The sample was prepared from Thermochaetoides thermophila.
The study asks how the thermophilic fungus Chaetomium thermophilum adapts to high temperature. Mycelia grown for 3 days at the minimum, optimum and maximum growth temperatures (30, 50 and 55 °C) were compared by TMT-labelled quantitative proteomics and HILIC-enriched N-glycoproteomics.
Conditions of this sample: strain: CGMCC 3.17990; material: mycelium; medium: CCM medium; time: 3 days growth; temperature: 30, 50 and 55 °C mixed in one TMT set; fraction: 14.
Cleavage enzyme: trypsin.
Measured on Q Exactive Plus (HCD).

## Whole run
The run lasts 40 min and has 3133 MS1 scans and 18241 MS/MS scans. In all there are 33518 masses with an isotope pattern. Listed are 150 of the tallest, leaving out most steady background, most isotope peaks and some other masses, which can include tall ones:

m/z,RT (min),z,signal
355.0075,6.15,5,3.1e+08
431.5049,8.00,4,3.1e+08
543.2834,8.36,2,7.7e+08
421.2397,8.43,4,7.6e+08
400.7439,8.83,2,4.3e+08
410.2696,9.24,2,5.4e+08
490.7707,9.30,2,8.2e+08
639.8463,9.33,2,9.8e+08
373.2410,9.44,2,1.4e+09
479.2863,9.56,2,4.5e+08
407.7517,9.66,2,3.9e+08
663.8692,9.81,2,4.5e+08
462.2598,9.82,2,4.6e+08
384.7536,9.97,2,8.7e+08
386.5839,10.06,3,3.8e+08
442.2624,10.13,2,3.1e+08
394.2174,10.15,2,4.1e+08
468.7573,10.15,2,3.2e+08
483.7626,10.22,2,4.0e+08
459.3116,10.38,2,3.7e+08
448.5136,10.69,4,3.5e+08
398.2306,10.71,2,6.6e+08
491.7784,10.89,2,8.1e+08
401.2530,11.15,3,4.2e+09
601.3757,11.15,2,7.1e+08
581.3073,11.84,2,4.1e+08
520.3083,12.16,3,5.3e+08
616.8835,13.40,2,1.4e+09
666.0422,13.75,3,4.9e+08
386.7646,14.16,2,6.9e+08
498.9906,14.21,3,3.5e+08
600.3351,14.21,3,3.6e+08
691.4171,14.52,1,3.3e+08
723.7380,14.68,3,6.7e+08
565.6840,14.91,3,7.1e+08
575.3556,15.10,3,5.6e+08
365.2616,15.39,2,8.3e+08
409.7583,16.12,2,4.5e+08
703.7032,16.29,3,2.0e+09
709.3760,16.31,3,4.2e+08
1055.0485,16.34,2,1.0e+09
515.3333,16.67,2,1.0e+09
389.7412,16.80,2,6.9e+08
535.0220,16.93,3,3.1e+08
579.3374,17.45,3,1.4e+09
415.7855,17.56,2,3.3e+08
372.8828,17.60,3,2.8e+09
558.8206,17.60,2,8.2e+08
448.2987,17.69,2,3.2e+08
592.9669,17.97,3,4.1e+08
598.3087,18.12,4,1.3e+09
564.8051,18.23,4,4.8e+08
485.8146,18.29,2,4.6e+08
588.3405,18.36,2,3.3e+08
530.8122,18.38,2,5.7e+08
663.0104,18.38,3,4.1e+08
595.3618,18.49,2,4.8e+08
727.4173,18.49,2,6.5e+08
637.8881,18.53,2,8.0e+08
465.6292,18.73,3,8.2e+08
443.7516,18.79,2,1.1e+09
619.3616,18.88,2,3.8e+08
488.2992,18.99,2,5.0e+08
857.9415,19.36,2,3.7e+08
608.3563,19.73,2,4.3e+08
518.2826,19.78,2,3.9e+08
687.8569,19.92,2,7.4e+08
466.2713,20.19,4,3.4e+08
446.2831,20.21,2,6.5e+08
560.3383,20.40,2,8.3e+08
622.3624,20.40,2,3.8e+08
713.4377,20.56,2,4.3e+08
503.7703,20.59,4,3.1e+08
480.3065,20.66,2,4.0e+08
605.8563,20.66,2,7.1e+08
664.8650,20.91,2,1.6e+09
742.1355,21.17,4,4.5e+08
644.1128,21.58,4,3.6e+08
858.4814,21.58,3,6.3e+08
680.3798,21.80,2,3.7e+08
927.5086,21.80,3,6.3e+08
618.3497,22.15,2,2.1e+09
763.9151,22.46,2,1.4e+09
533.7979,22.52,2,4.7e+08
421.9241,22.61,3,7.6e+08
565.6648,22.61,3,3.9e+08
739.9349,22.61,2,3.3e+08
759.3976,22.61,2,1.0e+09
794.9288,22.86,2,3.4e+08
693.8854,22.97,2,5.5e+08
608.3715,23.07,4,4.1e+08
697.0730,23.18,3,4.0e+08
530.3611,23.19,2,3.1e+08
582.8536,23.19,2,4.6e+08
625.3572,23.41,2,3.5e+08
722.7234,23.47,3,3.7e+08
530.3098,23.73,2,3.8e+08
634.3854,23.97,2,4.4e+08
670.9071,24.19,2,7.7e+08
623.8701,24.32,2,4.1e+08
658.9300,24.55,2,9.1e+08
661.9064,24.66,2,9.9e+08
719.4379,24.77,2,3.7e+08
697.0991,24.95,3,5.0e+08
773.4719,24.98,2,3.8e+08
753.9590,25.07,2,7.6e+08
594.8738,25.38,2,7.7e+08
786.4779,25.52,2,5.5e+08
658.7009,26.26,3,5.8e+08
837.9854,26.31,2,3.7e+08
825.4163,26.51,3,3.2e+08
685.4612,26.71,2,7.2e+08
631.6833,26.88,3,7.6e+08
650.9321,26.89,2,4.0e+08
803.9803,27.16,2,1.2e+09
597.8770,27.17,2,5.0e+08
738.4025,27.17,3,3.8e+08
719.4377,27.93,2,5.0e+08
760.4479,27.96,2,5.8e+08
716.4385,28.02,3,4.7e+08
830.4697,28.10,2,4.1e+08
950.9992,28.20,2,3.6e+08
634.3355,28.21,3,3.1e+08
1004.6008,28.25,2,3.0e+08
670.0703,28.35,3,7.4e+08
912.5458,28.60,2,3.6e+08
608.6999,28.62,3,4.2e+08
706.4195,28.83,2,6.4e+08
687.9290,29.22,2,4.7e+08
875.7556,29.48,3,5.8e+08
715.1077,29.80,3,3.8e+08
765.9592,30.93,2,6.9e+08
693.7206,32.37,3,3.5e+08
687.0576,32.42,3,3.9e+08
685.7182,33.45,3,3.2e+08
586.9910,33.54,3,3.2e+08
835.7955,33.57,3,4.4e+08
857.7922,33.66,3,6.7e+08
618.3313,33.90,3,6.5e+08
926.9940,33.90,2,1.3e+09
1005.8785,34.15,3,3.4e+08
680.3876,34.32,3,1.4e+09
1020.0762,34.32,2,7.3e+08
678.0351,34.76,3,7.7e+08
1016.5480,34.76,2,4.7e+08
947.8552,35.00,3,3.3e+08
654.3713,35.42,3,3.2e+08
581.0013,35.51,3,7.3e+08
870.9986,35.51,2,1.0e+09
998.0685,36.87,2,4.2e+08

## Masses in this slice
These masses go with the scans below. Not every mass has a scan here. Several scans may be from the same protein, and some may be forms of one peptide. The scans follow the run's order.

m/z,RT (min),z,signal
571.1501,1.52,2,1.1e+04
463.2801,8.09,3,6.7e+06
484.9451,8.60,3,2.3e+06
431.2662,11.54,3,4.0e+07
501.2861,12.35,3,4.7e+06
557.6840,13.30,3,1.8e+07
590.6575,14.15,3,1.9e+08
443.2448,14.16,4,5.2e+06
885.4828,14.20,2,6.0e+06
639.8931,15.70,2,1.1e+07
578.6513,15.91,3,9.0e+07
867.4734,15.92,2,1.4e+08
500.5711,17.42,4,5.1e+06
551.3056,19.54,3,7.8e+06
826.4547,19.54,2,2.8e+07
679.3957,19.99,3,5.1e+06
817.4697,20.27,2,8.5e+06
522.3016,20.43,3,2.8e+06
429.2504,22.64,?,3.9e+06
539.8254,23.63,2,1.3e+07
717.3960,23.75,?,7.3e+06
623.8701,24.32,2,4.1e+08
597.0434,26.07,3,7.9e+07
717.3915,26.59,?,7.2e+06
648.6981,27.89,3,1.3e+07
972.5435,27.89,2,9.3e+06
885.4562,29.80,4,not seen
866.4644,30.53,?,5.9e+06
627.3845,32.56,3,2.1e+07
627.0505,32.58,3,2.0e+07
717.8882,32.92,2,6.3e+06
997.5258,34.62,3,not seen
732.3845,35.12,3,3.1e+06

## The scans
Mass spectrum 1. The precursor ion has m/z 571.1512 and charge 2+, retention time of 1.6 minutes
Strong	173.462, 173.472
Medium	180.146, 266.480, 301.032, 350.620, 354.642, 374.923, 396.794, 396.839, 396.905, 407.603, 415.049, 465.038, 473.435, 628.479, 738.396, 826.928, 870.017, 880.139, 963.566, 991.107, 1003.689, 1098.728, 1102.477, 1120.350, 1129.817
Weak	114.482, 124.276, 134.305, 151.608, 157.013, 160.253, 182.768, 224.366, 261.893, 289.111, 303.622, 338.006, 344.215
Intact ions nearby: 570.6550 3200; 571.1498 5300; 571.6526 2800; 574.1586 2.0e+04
Candidate: unidentified

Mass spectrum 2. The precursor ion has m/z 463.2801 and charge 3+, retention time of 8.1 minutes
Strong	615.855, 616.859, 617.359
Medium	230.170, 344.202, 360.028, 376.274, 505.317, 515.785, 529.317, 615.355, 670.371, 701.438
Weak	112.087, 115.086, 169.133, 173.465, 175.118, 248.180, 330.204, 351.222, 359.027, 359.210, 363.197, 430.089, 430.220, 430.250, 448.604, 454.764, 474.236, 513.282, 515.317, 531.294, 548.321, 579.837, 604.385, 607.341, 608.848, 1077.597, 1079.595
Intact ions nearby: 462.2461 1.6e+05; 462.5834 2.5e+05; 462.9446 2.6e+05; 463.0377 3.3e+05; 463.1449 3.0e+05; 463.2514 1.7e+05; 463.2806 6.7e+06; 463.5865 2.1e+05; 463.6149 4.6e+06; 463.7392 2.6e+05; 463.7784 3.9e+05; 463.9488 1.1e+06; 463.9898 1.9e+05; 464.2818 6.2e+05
Candidate: [TMT6plex]-EATRPVEK[TMT6plex]
Certainty: near certain
Other possibilities: none
Protein: Nucleolar protein 16 (CTHT_0029200, G0S832, Chaetomium thermophilum)
Peaks accounted for:
y1: 376.274
y2: 505.317
y3: 604.385
y4: 701.438
y4^2: 351.222
y7^2: 515.317
b1: 359.210
b2: 430.250
b3: 531.294
b4^2: 344.202
b3-H2O: 513.282
b4-NH3: 670.371
R-NH3 immonium: 112.087
intact tag: 230.170

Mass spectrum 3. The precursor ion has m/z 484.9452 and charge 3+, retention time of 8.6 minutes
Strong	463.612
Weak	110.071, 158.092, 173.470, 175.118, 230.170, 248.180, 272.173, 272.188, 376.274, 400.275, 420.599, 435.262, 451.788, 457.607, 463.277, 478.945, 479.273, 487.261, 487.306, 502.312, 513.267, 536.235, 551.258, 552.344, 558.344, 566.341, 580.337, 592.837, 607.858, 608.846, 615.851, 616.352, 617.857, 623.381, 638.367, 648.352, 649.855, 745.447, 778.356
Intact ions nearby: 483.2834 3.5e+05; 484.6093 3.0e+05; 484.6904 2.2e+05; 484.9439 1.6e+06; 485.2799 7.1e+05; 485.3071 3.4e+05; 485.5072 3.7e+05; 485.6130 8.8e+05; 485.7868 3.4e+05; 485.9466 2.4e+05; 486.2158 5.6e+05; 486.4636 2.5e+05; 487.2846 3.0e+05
Candidate: [TMT6plex]-SK[TMT6plex]LDTQM[Oxidation]R
Certainty: likely
Other possibilities: none
Protein: Protein kinase C-like (CTHT_0037100, G0S7P8, Chaetomium thermophilum), if the peptide is right
Peaks accounted for:
y1: 175.118
y4: 551.258
b4^2: 451.788
b5^2: 502.312
b6^2: 566.341
y1-NH3: 158.092
y4-CH4SO: 487.261
p-CH4SO^3: 463.612
p-H2O^3: 478.945
p-NH3^3: 479.273
intact tag: 230.170

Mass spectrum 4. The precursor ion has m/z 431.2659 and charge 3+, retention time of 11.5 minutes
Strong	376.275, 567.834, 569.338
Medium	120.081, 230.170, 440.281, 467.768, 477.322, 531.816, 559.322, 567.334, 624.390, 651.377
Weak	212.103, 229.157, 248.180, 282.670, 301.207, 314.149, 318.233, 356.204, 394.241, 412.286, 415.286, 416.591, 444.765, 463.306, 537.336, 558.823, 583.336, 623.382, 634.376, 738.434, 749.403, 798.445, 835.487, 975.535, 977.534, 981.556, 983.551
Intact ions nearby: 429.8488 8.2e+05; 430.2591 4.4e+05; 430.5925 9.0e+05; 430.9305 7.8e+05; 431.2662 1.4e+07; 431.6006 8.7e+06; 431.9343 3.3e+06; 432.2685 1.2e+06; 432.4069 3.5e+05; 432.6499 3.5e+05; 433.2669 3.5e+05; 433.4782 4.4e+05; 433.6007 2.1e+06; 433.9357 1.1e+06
Candidate: [TMT6plex]-ARPNFTK[TMT6plex]
Certainty: near certain
Other possibilities: none
Protein: Protein kinase C-like (CTHT_0037100, G0S7P8, Chaetomium thermophilum)
Peaks accounted for:
y1: 376.275
y2: 477.322
y3: 624.390
y4: 738.434
y5: 835.487
b1: 301.207
b2^2: 229.157
b2-NH3: 440.281
b3-NH3: 537.336
b4-NH3: 651.377
b5-NH3: 798.445
F immonium: 120.081
intact tag: 230.170

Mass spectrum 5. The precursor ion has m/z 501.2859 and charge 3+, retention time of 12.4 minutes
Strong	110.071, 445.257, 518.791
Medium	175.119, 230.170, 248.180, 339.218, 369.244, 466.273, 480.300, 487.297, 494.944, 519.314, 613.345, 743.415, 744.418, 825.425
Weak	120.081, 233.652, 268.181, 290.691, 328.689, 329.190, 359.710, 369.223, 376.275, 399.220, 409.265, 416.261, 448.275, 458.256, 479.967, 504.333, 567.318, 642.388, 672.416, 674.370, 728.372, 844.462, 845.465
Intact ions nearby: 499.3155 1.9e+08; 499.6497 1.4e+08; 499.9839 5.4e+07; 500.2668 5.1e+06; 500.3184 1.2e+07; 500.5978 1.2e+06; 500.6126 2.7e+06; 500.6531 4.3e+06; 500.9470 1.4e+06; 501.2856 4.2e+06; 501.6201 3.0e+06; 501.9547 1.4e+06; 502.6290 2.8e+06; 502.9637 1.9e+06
Candidate: [TMT6plex]-RPPPPDFPPPR
Certainty: near certain
Other possibilities: none
Protein: Splicing factor srp2-like protein (CTHT_0043780, G0S8X5, Chaetomium thermophilum)
Peaks accounted for:
y1: 175.119
y3: 369.223
y4: 466.273
y5: 613.345
y6: 728.372
y7: 825.425
b3^2: 290.691
b4^2: 339.218
b6^2: 445.257
b7^2: 518.791
b8^2: 567.318
b2-NH3^2: 233.652
F immonium: 120.081
intact tag: 230.170

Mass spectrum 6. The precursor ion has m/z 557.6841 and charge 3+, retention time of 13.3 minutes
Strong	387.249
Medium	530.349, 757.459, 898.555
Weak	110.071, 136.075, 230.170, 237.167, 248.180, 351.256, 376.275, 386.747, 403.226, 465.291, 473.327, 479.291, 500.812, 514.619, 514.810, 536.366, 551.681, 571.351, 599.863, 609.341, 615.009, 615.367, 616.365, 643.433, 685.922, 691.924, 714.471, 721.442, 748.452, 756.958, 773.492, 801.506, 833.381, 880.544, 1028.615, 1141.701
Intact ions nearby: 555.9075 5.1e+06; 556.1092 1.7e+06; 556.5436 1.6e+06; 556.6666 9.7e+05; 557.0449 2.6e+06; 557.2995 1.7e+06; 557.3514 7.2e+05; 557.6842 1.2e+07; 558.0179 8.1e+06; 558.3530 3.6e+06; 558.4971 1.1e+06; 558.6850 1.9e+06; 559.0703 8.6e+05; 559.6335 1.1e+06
Candidate: [TMT6plex]-AK[TMT6plex]DPSALGPK[TMT6plex]
Certainty: near certain
Other possibilities: none
Protein: BHLH domain-containing protein (CTHT_0011280, G0S0U6, Chaetomium thermophilum)
Peaks accounted for:
y1: 376.275
y2: 473.327
y2^2: 237.167
y3: 530.349
y4: 643.433
y5: 714.471
y6: 801.506
y7: 898.555
y9^2: 685.922
b3: 773.492
b3^2: 387.249
b5^2: 479.291
b6: 1028.615
b6^2: 514.810
b7: 1141.701
b7^2: 571.351
b8^2: 599.863
y7-H2O: 880.544
p-H2O^3: 551.681
intact tag: 230.170

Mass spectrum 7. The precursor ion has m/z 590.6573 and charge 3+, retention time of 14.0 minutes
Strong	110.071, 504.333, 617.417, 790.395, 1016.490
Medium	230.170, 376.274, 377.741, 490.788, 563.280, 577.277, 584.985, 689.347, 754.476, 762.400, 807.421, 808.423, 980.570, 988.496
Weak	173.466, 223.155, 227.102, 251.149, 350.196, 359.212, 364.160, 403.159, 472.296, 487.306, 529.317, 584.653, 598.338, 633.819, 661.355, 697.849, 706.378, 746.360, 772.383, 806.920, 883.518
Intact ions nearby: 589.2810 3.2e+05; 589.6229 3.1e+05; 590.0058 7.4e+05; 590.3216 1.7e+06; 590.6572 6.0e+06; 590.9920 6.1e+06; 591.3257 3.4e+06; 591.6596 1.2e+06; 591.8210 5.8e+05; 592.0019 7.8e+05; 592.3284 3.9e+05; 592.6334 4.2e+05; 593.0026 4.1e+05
Candidate: [TMT6plex]-EIGC[Carbamidomethyl]TPEHLQK[TMT6plex]
Certainty: near certain
Other possibilities: none
Protein: fumarate reductase (NADH) (CTHT_0054940, G0SBV6, Chaetomium thermophilum)
Peaks accounted for:
y1: 376.274
y2: 504.333
y3: 617.417
y4: 754.476
y4^2: 377.741
y5: 883.518
y6: 980.570
y6^2: 490.788
y10^2: 706.378
b1: 359.212
b2: 472.296
b3: 529.317
b4: 689.347
b5: 790.395
b7: 1016.490
b8^2: 577.277
b9^2: 633.819
b10^2: 697.849
y2-NH3: 487.306
b5-H2O: 772.383
a4: 661.355
a5: 762.400
a7: 988.496
p-H2O^3: 584.653
p-NH3^3: 584.985
int. HL-CO: 223.155
int. PE: 227.102
int. HL: 251.149
int. PEH: 364.160
H immonium: 110.071
intact tag: 230.170

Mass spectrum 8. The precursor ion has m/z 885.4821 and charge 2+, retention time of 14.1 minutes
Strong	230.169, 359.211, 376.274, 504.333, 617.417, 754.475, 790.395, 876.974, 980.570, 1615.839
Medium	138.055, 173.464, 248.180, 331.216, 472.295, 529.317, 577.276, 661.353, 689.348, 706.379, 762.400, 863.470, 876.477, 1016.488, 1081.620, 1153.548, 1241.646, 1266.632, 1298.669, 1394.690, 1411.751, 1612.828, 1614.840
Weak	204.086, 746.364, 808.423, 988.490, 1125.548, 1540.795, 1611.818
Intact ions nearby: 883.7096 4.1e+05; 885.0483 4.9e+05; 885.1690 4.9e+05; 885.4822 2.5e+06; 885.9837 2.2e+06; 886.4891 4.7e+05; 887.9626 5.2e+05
The same neutral mass as scan 7, at another charge and at about the same time. Recurring here: scan 7's b7, b8^2, y1, y2, y3, y4, y6 and y10^2.
Candidate: [TMT6plex]-EIGC[Carbamidomethyl]TPEHLQK[TMT6plex]
Certainty: near certain
Other possibilities: none
Protein: fumarate reductase (NADH) (CTHT_0054940, G0SBV6, Chaetomium thermophilum)
Peaks accounted for:
y1: 376.274
y2: 504.333
y3: 617.417
y4: 754.475
y6: 980.570
y7: 1081.620
y8: 1241.646
y9: 1298.669
y10: 1411.751
y10^2: 706.379
b1: 359.211
b2: 472.295
b3: 529.317
b4: 689.348
b5: 790.395
b7: 1016.488
b8: 1153.548
b8^2: 577.276
b9: 1266.632
b10: 1394.690
a1: 331.216
a4: 661.353
a5: 762.400
a7: 988.490
a8: 1125.548
p-H2O^2: 876.477
p-NH3^2: 876.974
intact tag: 230.169

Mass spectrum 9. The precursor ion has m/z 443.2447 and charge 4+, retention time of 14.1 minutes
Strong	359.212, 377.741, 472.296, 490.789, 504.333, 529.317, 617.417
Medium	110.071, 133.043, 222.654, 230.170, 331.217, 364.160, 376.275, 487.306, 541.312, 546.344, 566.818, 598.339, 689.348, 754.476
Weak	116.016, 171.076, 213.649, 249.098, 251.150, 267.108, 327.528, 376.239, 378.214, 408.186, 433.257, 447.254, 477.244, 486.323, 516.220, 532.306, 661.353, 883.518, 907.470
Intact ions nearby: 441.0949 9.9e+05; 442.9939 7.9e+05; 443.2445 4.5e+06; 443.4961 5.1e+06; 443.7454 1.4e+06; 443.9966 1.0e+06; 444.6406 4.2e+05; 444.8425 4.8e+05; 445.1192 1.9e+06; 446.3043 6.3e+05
The same neutral mass as scan 8, in a different charge state and at about the same time. The peaks in common include that scan's b1, b2, b3, b4, y1, y2, y3 and y4.
Candidate: [TMT6plex]-EIGC[Carbamidomethyl]TPEHLQK[TMT6plex]
Certainty: near certain
Other possibilities: none
Protein: fumarate reductase (NADH) (CTHT_0054940, G0SBV6, Chaetomium thermophilum)
Peaks accounted for:
y1: 376.275
y2: 504.333
y3: 617.417
y4: 754.476
y4^2: 377.741
y5: 883.518
y6^2: 490.789
y6^3: 327.528
y7^2: 541.312
b1: 359.212
b2: 472.296
b3: 529.317
b4: 689.348
y2-H2O: 486.323
y2-NH3: 487.306
y5-H2O^2: 433.257
y7-H2O^2: 532.306
a1: 331.217
a4: 661.353
int. EH-H2O: 249.098
int. HL: 251.150
int. EH: 267.108
int. PEH: 364.160
int. PEHL: 477.244
H immonium: 110.071
C(cam) immonium: 133.043
intact tag: 230.170

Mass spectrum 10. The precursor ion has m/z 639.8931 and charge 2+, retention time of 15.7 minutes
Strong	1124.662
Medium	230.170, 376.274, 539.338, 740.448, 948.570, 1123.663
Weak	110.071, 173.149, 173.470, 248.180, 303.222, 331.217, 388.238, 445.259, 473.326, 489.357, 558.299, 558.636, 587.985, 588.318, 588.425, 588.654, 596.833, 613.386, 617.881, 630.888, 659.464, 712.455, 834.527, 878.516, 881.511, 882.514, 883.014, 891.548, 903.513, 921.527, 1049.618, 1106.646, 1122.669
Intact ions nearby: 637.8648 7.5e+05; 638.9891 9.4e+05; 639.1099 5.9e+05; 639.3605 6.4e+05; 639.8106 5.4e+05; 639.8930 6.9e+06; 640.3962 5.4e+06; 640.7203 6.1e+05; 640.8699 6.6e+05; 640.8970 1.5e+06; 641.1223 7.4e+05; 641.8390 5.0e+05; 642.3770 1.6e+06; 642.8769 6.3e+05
Candidate: [TMT6plex]-TGGPVVYK[TMT6plex]
Certainty: near certain
Other possibilities: none
Protein: alcohol dehydrogenase (CTHT_0004620, G0RXX4, Chaetomium thermophilum)
Peaks accounted for:
y1: 376.274
y2: 539.338
y5: 834.527
y6: 891.548
y7: 948.570
b1: 331.217
b2: 388.238
b3: 445.259
b6: 740.448
b7: 903.513
a1: 303.222
a6: 712.455
p-H2O^2: 630.888
intact tag: 230.170

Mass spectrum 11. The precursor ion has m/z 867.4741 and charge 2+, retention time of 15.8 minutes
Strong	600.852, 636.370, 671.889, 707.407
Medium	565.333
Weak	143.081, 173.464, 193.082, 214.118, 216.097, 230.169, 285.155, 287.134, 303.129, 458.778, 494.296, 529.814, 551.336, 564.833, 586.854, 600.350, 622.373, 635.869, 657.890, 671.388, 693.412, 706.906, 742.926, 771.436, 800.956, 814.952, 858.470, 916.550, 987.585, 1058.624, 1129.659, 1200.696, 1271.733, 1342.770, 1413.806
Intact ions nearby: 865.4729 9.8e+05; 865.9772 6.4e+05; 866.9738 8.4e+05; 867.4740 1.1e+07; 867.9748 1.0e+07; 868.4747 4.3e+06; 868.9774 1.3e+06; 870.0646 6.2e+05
Candidate: [TMT6plex]-EK[TMT6plex]AEAAAAAAAAGSS
Certainty: near certain
Other possibilities: none
Protein: Thioredoxin domain-containing protein (CTHT_0072080, G0SFT6, Chaetomium thermophilum)
Peaks accounted for:
y2: 193.082
b4: 916.550
b5: 987.585
b6: 1058.624
b7: 1129.659
b7^2: 565.333
b8: 1200.696
b8^2: 600.852
b9: 1271.733
b9^2: 636.370
b10: 1342.770
b10^2: 671.889
b11: 1413.806
b11^2: 707.407
b12^2: 742.926
b13^2: 771.436
b14^2: 814.952
y4-H2O: 303.129
p-H2O^2: 858.470
int. AA: 143.081
int. AAA: 214.118
int. AGS: 216.097
int. AAAA: 285.155
int. AAGS: 287.134
intact tag: 230.169

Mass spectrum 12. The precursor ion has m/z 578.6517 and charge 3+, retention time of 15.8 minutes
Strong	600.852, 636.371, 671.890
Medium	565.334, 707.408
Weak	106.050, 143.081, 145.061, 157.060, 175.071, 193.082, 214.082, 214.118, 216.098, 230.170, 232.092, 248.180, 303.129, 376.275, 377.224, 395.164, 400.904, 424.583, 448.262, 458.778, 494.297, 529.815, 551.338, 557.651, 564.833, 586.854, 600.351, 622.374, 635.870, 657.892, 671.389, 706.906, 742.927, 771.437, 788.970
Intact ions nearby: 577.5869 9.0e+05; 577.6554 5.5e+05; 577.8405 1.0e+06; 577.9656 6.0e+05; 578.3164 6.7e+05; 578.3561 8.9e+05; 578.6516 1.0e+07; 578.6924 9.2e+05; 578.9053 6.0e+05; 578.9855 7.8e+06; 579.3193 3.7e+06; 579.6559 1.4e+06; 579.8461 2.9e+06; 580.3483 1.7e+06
Same neutral mass as scan 11, at another charge and at about the same time. Recurring here: scan 11's b7^2, b8^2, b9^2, b10^2, b11^2, b12^2, b13^2 and y2.
Candidate: [TMT6plex]-EK[TMT6plex]AEAAAAAAAAGSS
Certainty: near certain
Other possibilities: none
Protein: Thioredoxin domain-containing protein (CTHT_0072080, G0SFT6, Chaetomium thermophilum)
Peaks accounted for:
y1: 106.050
y2: 193.082
b4^2: 458.778
b5^2: 494.297
b6^2: 529.815
b7^2: 565.334
b8^2: 600.852
b9^2: 636.371
b10^2: 671.890
b11^2: 707.408
b12^2: 742.927
b13^2: 771.437
y2-H2O: 175.071
y3-H2O: 232.092
y4-H2O: 303.129
int. AA: 143.081
int. GS: 145.061
int. AAA: 214.118
int. AGS: 216.098
intact tag: 230.170

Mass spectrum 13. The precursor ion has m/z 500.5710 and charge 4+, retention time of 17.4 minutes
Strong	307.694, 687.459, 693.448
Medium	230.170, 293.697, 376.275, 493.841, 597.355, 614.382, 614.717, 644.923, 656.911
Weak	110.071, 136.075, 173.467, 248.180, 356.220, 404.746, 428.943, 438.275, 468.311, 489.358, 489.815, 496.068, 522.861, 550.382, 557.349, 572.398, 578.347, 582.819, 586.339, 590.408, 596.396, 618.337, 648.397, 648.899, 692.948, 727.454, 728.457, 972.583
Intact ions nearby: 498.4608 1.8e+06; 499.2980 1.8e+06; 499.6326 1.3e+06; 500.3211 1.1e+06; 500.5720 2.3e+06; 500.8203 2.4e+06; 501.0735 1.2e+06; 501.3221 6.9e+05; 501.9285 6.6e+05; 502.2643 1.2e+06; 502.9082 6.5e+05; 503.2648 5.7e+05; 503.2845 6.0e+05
Candidate: [TMT6plex]-RVEPPFK[TMT6plex]PTIK[TMT6plex]
Certainty: near certain
Other possibilities: none
Protein: Protein kinase C-like (CTHT_0037100, G0S7P8, Chaetomium thermophilum)
Peaks accounted for:
y1: 376.275
y2: 489.358
y3: 590.408
y4: 687.459
y5^2: 522.861
y6^2: 596.396
y7^2: 644.923
y8^2: 693.448
b3: 614.382
b3^2: 307.694
b4^2: 356.220
b5^2: 404.746
b7^2: 656.911
b7^3: 438.275
y3-H2O: 572.398
b2-NH3: 468.311
b3-NH3: 597.355
b7-NH3^2: 648.397
p-H2O^4: 496.068
intact tag: 230.170
b7-NH3^2 iso1: 648.899

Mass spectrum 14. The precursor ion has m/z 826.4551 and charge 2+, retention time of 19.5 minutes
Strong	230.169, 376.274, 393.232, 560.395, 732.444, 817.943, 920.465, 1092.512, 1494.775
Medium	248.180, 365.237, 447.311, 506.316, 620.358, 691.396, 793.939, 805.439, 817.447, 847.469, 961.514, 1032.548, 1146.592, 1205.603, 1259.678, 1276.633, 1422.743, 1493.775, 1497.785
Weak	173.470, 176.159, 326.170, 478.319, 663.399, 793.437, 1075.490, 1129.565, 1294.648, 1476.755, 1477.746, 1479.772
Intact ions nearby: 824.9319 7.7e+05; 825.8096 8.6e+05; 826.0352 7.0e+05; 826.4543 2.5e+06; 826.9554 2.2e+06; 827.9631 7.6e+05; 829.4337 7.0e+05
Candidate: [TMT6plex]-YLNANDGDLAK[TMT6plex]
Certainty: near certain
Other possibilities: none
Protein: Phosphatidylinositol transfer protein SFH5 (CTHT_0000520, G0RXV4, Chaetomium thermophilum)
Peaks accounted for:
y1: 376.274
y2: 447.311
y3: 560.395
y5: 732.444
y6: 847.469
y7: 961.514
y8: 1032.548
y9: 1146.592
y10: 1259.678
b1: 393.232
b2: 506.316
b3: 620.358
b4: 691.396
b5: 805.439
b6: 920.465
b8: 1092.512
b9: 1205.603
b10: 1276.633
y9-NH3: 1129.565
b8-NH3: 1075.490
a1: 365.237
a2: 478.319
a4: 663.399
p-H2O^2: 817.447
p-NH3^2: 817.943
intact tag: 230.169

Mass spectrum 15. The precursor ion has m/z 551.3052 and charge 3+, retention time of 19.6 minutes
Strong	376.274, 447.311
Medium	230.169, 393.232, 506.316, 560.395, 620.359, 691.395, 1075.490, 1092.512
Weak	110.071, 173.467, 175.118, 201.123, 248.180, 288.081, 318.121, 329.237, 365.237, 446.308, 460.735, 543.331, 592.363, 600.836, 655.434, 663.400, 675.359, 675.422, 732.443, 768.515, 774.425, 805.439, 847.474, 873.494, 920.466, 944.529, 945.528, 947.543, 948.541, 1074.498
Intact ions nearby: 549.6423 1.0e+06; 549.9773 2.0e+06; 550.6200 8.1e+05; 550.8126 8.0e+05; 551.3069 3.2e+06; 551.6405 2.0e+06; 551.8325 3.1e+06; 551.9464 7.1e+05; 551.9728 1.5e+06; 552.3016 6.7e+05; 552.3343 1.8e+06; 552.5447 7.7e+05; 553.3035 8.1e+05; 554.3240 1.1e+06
Same neutral mass as scan 14, at another charge and at about the same time. The peaks in common include that scan's b5, b6, b8, y1, y2, y3, y5 and y6.
Candidate: [TMT6plex]-YLNANDGDLAK[TMT6plex]
Certainty: near certain
Other possibilities: none
Protein: Phosphatidylinositol transfer protein SFH5 (CTHT_0000520, G0RXV4, Chaetomium thermophilum)
Peaks accounted for:
y1: 376.274
y2: 447.311
y3: 560.395
y4: 675.422
y5: 732.443
y6: 847.474
b1: 393.232
b2: 506.316
b3: 620.359
b4: 691.395
b5: 805.439
b6: 920.466
b8: 1092.512
b8-H2O: 1074.498
b8-NH3: 1075.490
a1: 365.237
a3: 592.363
a4: 663.400
int. DGD: 288.081
intact tag: 230.169

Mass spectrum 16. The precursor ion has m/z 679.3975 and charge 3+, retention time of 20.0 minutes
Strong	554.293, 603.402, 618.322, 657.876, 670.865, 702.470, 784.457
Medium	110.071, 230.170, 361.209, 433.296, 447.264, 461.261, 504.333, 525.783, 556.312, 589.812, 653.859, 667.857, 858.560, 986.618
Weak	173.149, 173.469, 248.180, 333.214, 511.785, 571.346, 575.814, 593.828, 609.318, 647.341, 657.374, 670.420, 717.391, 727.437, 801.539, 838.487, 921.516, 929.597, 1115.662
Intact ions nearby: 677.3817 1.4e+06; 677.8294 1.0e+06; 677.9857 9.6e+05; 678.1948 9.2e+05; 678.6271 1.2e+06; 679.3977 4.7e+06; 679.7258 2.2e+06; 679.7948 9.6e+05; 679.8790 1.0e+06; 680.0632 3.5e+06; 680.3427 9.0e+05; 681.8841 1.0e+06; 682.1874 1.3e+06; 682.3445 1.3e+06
Candidate: no peptide assigned

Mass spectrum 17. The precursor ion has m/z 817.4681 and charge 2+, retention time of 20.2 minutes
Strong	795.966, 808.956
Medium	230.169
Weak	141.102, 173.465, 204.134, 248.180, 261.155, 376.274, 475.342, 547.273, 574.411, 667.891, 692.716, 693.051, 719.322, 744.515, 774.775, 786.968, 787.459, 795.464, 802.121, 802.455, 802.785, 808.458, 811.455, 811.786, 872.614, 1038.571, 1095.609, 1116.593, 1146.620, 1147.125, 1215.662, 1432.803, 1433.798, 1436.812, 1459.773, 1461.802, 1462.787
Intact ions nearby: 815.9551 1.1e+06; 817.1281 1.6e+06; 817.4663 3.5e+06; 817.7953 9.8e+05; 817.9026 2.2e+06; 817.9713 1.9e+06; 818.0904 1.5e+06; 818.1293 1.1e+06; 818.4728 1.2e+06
Candidate: [TMT6plex]-GMTLEQAAQVK[TMT6plex]
Certainty: toss-up
Other possibilities: none
Protein: Iron-sulfur cluster assembly protein (CTHT_0047420, G0S9W5, Chaetomium thermophilum), if the peptide is right
Peaks accounted for:
y1: 376.274
y2: 475.342
p-H2O^2: 808.458
p-NH3^2: 808.956
intact tag: 230.169

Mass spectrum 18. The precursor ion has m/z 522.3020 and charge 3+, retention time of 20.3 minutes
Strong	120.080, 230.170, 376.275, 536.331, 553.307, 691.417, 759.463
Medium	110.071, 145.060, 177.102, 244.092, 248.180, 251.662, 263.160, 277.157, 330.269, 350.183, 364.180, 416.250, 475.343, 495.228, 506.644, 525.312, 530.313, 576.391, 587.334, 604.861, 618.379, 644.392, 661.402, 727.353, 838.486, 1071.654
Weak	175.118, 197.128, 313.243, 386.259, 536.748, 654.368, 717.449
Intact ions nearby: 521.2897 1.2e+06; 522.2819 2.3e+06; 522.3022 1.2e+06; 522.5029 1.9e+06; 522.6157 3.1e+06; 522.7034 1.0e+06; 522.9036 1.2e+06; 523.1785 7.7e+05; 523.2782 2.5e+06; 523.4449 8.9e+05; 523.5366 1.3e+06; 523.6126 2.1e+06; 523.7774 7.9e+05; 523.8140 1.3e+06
Candidate: [TMT6plex]-IFQVH[Carbamidomethyl]DYK[TMT6plex]
Certainty: toss-up
Other possibilities: none
Protein: Phosphatidylinositol transfer protein SFH5 (CTHT_0000520, G0RXV4, Chaetomium thermophilum), if the peptide is right
Peaks accounted for:
y1: 376.275
y3: 654.368
b3: 618.379
b4: 717.449
H immonium: 110.071
F immonium: 120.080
intact tag: 230.170

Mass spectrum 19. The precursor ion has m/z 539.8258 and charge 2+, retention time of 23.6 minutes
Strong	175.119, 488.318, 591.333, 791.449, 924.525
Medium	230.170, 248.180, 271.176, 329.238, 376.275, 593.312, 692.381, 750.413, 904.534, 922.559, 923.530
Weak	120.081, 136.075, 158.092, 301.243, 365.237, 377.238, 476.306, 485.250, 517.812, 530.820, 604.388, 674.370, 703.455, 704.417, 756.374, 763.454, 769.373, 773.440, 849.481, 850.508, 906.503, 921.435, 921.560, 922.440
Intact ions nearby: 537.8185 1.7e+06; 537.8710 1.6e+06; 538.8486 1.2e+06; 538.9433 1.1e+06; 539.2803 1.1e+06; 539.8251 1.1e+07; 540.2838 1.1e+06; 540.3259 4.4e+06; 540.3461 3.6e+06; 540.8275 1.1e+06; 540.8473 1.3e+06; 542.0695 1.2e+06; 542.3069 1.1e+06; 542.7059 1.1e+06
Candidate: [TMT6plex]-VFDTVIR
Certainty: near certain
Other possibilities: none
Protein: alcohol dehydrogenase (CTHT_0004620, G0RXX4, Chaetomium thermophilum)
Peaks accounted for:
y1: 175.119
y4: 488.318
y6: 750.413
b1: 329.238
b2: 476.306
b3: 591.333
b4: 692.381
b5: 791.449
b6: 904.534
y1-NH3: 158.092
y2-NH3: 271.176
b4-H2O: 674.370
b5-H2O: 773.440
a1: 301.243
a5: 763.454
p-H2O^2: 530.820
F immonium: 120.081
intact tag: 230.170

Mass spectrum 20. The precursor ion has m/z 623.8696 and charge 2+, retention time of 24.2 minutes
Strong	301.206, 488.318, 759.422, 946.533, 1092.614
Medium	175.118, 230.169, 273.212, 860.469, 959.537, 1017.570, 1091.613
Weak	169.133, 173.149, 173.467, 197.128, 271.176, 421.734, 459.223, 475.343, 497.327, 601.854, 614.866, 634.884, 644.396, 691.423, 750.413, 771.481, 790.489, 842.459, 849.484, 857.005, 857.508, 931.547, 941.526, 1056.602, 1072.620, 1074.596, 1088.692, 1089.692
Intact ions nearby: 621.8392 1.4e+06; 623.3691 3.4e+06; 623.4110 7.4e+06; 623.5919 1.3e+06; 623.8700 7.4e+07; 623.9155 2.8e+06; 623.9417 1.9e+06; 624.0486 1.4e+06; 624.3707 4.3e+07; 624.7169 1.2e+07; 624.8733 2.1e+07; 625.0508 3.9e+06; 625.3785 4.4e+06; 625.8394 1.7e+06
Compared with scan 19, this peptide measures about 168.09 Da heavier. The peaks in common include that scan's y1, y4 and y6. Moved by the same mass: that scan's b1 to 497.327 (b3 here), b2 to 644.396 (b4 here), b3 to 759.422 (b5 here), b4 to 860.469 (b6 here), b5 to 959.537 (b7 here).
Candidate: [TMT6plex]-APVFDTVIR
Certainty: near certain
Other possibilities: none
Protein: alcohol dehydrogenase (CTHT_0004620, G0RXX4, Chaetomium thermophilum)
Peaks accounted for:
y1: 175.118
y4: 488.318
y6: 750.413
y7: 849.484
y8: 946.533
b1: 301.206
b3: 497.327
b4: 644.396
b5: 759.422
b6: 860.469
b7: 959.537
b8: 1072.620
y2-NH3: 271.176
b6-H2O: 842.459
b7-H2O: 941.526
a1: 273.212
a7: 931.547
p-H2O^2: 614.866
int. PV-CO: 169.133
int. PV: 197.128
int. PVFD: 459.223
intact tag: 230.169

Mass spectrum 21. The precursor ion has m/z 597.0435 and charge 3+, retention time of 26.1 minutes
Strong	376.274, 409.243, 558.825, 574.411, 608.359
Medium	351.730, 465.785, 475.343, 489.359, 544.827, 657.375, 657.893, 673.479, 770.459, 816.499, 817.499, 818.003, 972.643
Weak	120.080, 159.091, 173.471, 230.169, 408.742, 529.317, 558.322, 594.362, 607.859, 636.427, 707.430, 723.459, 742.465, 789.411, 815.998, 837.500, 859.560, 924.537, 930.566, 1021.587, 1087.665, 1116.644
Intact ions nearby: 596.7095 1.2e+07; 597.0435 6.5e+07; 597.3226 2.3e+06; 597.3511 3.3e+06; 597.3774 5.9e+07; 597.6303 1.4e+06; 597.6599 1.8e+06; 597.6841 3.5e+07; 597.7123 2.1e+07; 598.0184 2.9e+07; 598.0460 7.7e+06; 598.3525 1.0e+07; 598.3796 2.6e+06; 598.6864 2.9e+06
Candidate: [TMT6plex]-K[TMT6plex]DDLWVVVK[TMT6plex]
Certainty: near certain
Other possibilities: none
Protein: fumarate reductase (NADH) (CTHT_0054940, G0SBV6, Chaetomium thermophilum)
Peaks accounted for:
y1: 376.274
y2: 475.343
y3: 574.411
y4: 673.479
y5: 859.560
y6: 972.643
y7: 1087.665
b2^2: 351.730
b3^2: 409.243
b4: 930.566
b4^2: 465.785
b5: 1116.644
b5^2: 558.825
b6^2: 608.359
b7^2: 657.893
b8^2: 707.430
W immonium: 159.091
intact tag: 230.169
Another precursor seems to contribute: [TMT6plex]-LGEQLPSNSFIK[TMT6plex], charge 3, m/z 597.68; its peaks: y2 489.359, b3 529.317, y3 636.427, b4 657.375, y4 723.459, b5 770.459, y5 837.500, y6 924.537, y7 1021.587

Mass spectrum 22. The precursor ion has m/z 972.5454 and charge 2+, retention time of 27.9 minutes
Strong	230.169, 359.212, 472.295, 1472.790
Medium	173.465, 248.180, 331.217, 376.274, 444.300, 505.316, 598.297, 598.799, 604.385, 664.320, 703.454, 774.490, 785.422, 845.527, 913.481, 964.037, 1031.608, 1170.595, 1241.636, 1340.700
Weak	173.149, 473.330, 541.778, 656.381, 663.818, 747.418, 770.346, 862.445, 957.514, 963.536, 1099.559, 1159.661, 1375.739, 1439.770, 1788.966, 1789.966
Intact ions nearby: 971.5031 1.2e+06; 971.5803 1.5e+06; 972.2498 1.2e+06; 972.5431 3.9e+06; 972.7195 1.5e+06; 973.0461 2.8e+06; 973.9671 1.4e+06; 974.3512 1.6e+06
Candidate: [TMT6plex]-EIPSEQWAAVVEK[TMT6plex]
Certainty: near certain
Other possibilities: none
Protein: alcohol dehydrogenase (CTHT_0004620, G0RXX4, Chaetomium thermophilum)
Peaks accounted for:
y1: 376.274
y2: 505.316
y3: 604.385
y4: 703.454
y5: 774.490
y6: 845.527
y7: 1031.608
y8: 1159.661
y10: 1375.739
y11: 1472.790
b1: 359.212
b2: 472.295
b4: 656.381
b5: 785.422
b6: 913.481
b7: 1099.559
b8: 1170.595
b9: 1241.636
b10: 1340.700
b11: 1439.770
a1: 331.217
a2: 444.300
p-H2O^2: 963.536
p-NH3^2: 964.037
intact tag: 230.169

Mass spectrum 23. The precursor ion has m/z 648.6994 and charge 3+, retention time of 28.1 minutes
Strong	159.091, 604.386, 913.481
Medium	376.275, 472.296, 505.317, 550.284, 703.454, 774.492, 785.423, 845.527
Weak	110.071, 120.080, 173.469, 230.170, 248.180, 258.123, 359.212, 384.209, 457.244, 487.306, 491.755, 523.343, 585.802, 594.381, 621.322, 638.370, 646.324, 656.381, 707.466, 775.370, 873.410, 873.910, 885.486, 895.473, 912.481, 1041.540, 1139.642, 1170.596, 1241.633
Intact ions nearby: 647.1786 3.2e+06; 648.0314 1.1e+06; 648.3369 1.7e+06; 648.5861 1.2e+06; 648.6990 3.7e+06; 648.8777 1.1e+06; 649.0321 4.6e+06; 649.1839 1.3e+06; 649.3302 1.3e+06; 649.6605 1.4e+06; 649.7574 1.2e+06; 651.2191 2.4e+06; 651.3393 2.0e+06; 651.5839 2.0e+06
The same neutral mass as scan 22, at another charge and at about the same time. Recurring here: that scan's b8, b9, y1, y2, y3, y4, y5 and y6.
Candidate: [TMT6plex]-EIPSEQWAAVVEK[TMT6plex]
Certainty: near certain
Other possibilities: none
Protein: alcohol dehydrogenase (CTHT_0004620, G0RXX4, Chaetomium thermophilum)
Peaks accounted for:
y1: 376.275
y2: 505.317
y3: 604.386
y4: 703.454
y5: 774.492
y6: 845.527
b1: 359.212
b2: 472.296
b4: 656.381
b5: 785.423
b6: 913.481
b8: 1170.596
b9: 1241.633
y2-H2O: 487.306
b4-H2O: 638.370
b6-H2O: 895.473
a6: 885.486
int. WA: 258.123
W immonium: 159.091
intact tag: 230.170

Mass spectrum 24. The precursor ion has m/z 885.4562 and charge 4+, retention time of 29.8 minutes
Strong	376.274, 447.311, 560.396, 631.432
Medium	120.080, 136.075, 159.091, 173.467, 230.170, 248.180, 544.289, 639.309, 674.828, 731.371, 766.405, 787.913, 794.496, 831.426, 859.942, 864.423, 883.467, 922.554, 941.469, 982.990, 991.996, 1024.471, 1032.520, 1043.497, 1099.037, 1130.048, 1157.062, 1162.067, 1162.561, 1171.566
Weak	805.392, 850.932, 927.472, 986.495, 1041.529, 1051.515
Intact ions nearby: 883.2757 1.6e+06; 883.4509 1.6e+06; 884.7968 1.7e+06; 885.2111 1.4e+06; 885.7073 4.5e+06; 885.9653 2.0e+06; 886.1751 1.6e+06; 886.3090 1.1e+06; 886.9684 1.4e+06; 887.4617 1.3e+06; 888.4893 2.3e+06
Candidate: [TMT6plex]-QADEPLC[Carbamidomethyl]PHALLSGYTVDGSFQQYAIAK[TMT6plex] selected as M+1
Certainty: near certain
Other possibilities: none
Protein: alcohol dehydrogenase (CTHT_0004620, G0RXX4, Chaetomium thermophilum)
Peaks accounted for:
y1: 376.274
y2: 447.311
y3: 560.396
y4: 631.432
y5: 794.496
y6: 922.554
b3: 544.289
b6: 883.467
b7: 1043.497
b9^2: 639.309
b10^2: 674.828
b11^2: 731.371
b12^2: 787.913
b13^2: 831.426
b14^2: 859.942
b15^2: 941.469
b16^2: 991.996
b17^2: 1041.529
b18^2: 1099.037
b14-H2O^2: 850.932
b16-H2O^2: 982.990
b17-H2O^2: 1032.520
b20-H2O^2: 1162.067
b20-NH3^2: 1162.561
F immonium: 120.080
Y immonium: 136.075
intact tag: 230.170

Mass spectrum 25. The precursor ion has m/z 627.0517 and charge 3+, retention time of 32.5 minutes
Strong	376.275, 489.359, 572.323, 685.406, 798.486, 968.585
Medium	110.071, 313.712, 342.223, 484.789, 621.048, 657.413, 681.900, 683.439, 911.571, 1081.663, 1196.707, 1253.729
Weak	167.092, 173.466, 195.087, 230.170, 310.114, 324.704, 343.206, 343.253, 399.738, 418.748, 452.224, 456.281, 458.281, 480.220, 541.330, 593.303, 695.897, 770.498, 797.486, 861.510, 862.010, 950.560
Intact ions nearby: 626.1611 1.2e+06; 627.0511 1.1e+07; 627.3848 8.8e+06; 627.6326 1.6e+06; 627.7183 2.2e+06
Candidate: [TMT6plex]-LDNILLGLDGHIK[TMT6plex]
Certainty: near certain
Other possibilities: none
Protein: Protein kinase C-like (CTHT_0037100, G0S7P8, Chaetomium thermophilum)
Peaks accounted for:
y1: 376.275
y2: 489.359
y3^2: 313.712
y4: 683.439
y4^2: 342.223
y5^2: 399.738
y6^2: 456.281
y7^2: 484.789
y8^2: 541.330
b1: 343.253
b2: 458.281
b3: 572.323
b4: 685.406
b5: 798.486
b6: 911.571
b9: 1196.707
b10: 1253.729
b11^2: 695.897
y7-H2O: 950.560
a4: 657.413
a5: 770.498
p-H2O^3: 621.048
int. GH-CO: 167.092
int. GH: 195.087
int. DGH: 310.114
H immonium: 110.071
intact tag: 230.170

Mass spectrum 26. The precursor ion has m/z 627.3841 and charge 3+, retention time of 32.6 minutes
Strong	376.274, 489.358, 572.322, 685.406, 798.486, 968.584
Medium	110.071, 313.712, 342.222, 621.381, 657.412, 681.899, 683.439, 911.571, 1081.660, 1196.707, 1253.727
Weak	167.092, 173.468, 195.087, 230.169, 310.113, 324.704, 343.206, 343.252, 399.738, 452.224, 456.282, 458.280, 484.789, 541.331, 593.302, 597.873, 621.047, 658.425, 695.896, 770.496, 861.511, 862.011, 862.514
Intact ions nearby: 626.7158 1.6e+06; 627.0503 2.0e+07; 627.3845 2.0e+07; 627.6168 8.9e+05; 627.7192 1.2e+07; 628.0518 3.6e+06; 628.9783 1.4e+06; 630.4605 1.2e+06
Candidate: [TMT6plex]-LDNILLGLDGHIK[TMT6plex] selected as M+1
Certainty: near certain
Other possibilities: none
Protein: Protein kinase C-like (CTHT_0037100, G0S7P8, Chaetomium thermophilum)
Peaks accounted for:
y1: 376.274
y2: 489.358
y3^2: 313.712
y4: 683.439
y4^2: 342.222
y5^2: 399.738
y6^2: 456.282
y7^2: 484.789
y8: 1081.660
y8^2: 541.331
y9^2: 597.873
b1: 343.252
b2: 458.280
b3: 572.322
b4: 685.406
b5: 798.486
b6: 911.571
b9: 1196.707
b10: 1253.727
b11^2: 695.896
a4: 657.412
a5: 770.496
p-H2O^3: 621.047
p-NH3^3: 621.381
int. GH-CO: 167.092
int. GH: 195.087
int. DGH: 310.113
H immonium: 110.071
intact tag: 230.169

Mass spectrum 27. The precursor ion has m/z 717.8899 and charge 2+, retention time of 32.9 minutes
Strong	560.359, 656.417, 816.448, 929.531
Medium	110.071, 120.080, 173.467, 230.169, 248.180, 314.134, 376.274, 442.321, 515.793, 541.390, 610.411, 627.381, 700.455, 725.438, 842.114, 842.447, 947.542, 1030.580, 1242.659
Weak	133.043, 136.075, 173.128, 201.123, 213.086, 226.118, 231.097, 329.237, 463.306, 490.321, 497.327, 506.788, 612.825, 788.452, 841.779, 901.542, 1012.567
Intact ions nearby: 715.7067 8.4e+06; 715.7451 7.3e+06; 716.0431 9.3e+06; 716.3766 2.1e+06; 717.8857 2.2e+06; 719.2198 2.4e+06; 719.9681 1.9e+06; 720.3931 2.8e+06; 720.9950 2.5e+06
Candidate: [TMT6plex]-VLVDC[Carbamidomethyl]LTETVG
Certainty: near certain
Other possibilities: none
Protein: Exosome complex component MTR3 (MTR3, P0CT46, Chaetomium thermophilum)
Peaks accounted for:
b1: 329.237
b2: 442.321
b3: 541.390
b4: 656.417
b5: 816.448
b6: 929.531
b7: 1030.580
b7-H2O: 1012.567
b9-H2O: 1242.659
a5: 788.452
a6: 901.542
C(cam) immonium: 133.043
intact tag: 230.169

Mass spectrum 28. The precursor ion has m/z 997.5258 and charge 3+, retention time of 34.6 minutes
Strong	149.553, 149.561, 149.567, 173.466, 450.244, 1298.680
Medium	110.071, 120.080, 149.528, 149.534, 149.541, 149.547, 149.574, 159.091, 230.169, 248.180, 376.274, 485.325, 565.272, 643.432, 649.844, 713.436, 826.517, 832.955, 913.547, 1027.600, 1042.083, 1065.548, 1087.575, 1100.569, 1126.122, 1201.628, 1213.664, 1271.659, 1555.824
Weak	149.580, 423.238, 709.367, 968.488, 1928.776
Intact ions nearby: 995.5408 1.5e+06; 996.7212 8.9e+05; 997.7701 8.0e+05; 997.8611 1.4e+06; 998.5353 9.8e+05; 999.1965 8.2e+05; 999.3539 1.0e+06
Candidate: [TMT6plex]-GVVLDLSNWLNDHPGGPQALIN[Deamidated]FAGR
Certainty: near certain
Other possibilities: none
Protein: fumarate reductase (NADH) (CTHT_0054940, G0SBV6, Chaetomium thermophilum)
Peaks accounted for:
y4: 450.244
y5: 565.272
y10: 1087.575
y12: 1201.628
y13: 1298.680
y13^2: 649.844
b3: 485.325
b5: 713.436
b6: 826.517
b7: 913.547
b8: 1027.600
b9: 1213.664
b12: 1555.824
b19^2: 1100.569
H immonium: 110.071
F immonium: 120.080
W immonium: 159.091
intact tag: 230.169

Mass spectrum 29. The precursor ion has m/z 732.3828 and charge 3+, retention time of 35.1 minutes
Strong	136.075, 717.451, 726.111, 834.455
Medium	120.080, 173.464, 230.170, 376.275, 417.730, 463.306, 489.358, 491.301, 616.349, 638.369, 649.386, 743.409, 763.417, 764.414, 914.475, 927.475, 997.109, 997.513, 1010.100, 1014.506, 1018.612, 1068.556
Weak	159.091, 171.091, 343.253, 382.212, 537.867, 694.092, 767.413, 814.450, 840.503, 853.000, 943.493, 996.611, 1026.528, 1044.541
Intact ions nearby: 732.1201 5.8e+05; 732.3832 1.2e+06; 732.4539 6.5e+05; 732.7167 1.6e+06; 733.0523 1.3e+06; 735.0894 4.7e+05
Candidate: [TMT6plex]-N[Deamidated]GTIFAYAISYDWSK[TMT6plex]
Certainty: very likely
Other possibilities: none
Protein: mRNA export factor GLE2 (GLE2, G0SEA3, Chaetomium thermophilum)
Peaks accounted for:
y1: 376.275
y2: 463.306
y3: 649.386
y4: 764.414
y5: 927.475
y6: 1014.506
b4: 616.349
b5: 763.417
b6: 834.455
b7: 997.513
b8: 1068.556
F immonium: 120.080
Y immonium: 136.075
W immonium: 159.091
intact tag: 230.170

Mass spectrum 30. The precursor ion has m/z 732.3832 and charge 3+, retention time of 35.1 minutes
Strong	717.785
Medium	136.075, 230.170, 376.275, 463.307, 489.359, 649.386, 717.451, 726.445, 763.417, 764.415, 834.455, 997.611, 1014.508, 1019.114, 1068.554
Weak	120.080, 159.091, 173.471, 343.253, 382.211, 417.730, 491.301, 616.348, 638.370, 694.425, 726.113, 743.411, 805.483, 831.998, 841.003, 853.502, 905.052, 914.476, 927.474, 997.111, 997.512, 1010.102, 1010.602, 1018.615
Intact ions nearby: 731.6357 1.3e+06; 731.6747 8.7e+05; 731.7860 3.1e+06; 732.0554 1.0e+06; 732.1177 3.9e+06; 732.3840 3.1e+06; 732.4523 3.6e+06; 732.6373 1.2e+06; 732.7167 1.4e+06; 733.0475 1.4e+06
The same precursor as scan 29 and at about the same time. Recurring here: that scan's b7, b8, y1, y2, y3, y4, y5 and y6.
Candidate: [TMT6plex]-N[Deamidated]GTIFAYAISYDWSK[TMT6plex]
Certainty: very likely
Other possibilities: none
Protein: mRNA export factor GLE2 (GLE2, G0SEA3, Chaetomium thermophilum)
Peaks accounted for:
y1: 376.275
y2: 463.307
y3: 649.386
y4: 764.415
y5: 927.474
y6: 1014.508
b4: 616.348
b5: 763.417
b6: 834.455
b7: 997.512
b8: 1068.554
F immonium: 120.080
Y immonium: 136.075
W immonium: 159.091
intact tag: 230.170

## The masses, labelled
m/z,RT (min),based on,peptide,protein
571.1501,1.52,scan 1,no label,-
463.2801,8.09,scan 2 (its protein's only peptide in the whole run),[TMT6plex]-EATRPVEK[TMT6plex],Nucleolar protein 16 (G0S832) (rests on one peptide)
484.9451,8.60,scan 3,[TMT6plex]-SK[TMT6plex]LDTQM[Oxidation]R (uncertain),"Protein kinase C-like (G0S7P8), if the peptide is right"
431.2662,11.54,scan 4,[TMT6plex]-ARPNFTK[TMT6plex],Protein kinase C-like (G0S7P8)
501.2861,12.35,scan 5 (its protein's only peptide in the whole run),[TMT6plex]-RPPPPDFPPPR,Splicing factor srp2-like protein (G0S8X5) (rests on one peptide)
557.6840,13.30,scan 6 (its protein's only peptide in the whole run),[TMT6plex]-AK[TMT6plex]DPSALGPK[TMT6plex],BHLH domain-containing protein (G0S0U6) (rests on one peptide)
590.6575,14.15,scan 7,[TMT6plex]-EIGC[Carbamidomethyl]TPEHLQK[TMT6plex],fumarate reductase (NADH) (G0SBV6)
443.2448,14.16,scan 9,[TMT6plex]-EIGC[Carbamidomethyl]TPEHLQK[TMT6plex],fumarate reductase (NADH) (G0SBV6)
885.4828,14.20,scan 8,[TMT6plex]-EIGC[Carbamidomethyl]TPEHLQK[TMT6plex],fumarate reductase (NADH) (G0SBV6)
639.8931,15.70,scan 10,[TMT6plex]-TGGPVVYK[TMT6plex],alcohol dehydrogenase (G0RXX4)
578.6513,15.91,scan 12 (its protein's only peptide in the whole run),[TMT6plex]-EK[TMT6plex]AEAAAAAAAAGSS,Thioredoxin domain-containing protein (G0SFT6) (rests on one peptide)
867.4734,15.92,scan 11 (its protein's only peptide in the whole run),[TMT6plex]-EK[TMT6plex]AEAAAAAAAAGSS,Thioredoxin domain-containing protein (G0SFT6) (rests on one peptide)
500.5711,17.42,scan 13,[TMT6plex]-RVEPPFK[TMT6plex]PTIK[TMT6plex],Protein kinase C-like (G0S7P8)
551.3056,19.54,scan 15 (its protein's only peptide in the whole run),[TMT6plex]-YLNANDGDLAK[TMT6plex],Phosphatidylinositol transfer protein SFH5 (G0RXV4) (rests on one peptide)
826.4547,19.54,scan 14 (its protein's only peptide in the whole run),[TMT6plex]-YLNANDGDLAK[TMT6plex],Phosphatidylinositol transfer protein SFH5 (G0RXV4) (rests on one peptide)
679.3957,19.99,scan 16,no label,-
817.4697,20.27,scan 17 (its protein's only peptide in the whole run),[TMT6plex]-GMTLEQAAQVK[TMT6plex] (uncertain),"Iron-sulfur cluster assembly protein (G0S9W5), if the peptide is right (rests on one peptide)"
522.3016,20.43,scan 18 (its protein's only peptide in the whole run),[TMT6plex]-IFQVH[Carbamidomethyl]DYK[TMT6plex] (only a guess),"Phosphatidylinositol transfer protein SFH5 (G0RXV4), if the peptide is right (rests on one peptide)"
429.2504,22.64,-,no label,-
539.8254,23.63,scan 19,[TMT6plex]-VFDTVIR,alcohol dehydrogenase (G0RXX4)
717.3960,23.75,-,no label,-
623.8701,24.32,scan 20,[TMT6plex]-APVFDTVIR,alcohol dehydrogenase (G0RXX4)
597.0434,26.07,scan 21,[TMT6plex]-K[TMT6plex]DDLWVVVK[TMT6plex],fumarate reductase (NADH) (G0SBV6)
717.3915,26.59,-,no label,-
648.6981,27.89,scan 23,[TMT6plex]-EIPSEQWAAVVEK[TMT6plex],alcohol dehydrogenase (G0RXX4)
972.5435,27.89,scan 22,[TMT6plex]-EIPSEQWAAVVEK[TMT6plex],alcohol dehydrogenase (G0RXX4)
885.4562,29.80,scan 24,[TMT6plex]-QADEPLC[Carbamidomethyl]PHALLSGYTVDGSFQQYAIAK[TMT6plex] selected as M+1,alcohol dehydrogenase (G0RXX4)
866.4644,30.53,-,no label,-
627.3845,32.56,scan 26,[TMT6plex]-LDNILLGLDGHIK[TMT6plex] selected as M+1,Protein kinase C-like (G0S7P8)
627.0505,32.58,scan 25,[TMT6plex]-LDNILLGLDGHIK[TMT6plex],Protein kinase C-like (G0S7P8)
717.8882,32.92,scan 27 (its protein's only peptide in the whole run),[TMT6plex]-VLVDC[Carbamidomethyl]LTETVG,MTR3 (rests on one peptide)
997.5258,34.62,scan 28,[TMT6plex]-GVVLDLSNWLNDHPGGPQALIN[Deamidated]FAGR,fumarate reductase (NADH) (G0SBV6)
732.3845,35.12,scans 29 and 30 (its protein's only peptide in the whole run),[TMT6plex]-N[Deamidated]GTIFAYAISYDWSK[TMT6plex],GLE2 (rests on one peptide)

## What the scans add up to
- Scans 4, 13, 25 and 26: 3 peptides of Protein kinase C-like (CTHT_0037100, G0S7P8, Chaetomium thermophilum). These scans cover residues 121-127, 949-961 and 1092-1102 of its 1147 residues. Scan 3 may belong here too.
- Scans 7, 8, 9, 21 and 28: 3 peptides of fumarate reductase (NADH) (CTHT_0054940, G0SBV6, Chaetomium thermophilum). These scans cover residues 347-357 and 554-588 of its 624 residues.
- Scans 10, 19, 20, 22, 23 and 24: 5 peptides of alcohol dehydrogenase (CTHT_0004620, G0RXX4, Chaetomium thermophilum). These scans cover residues 5-25, 109-136 and 284-292 of its 353 residues.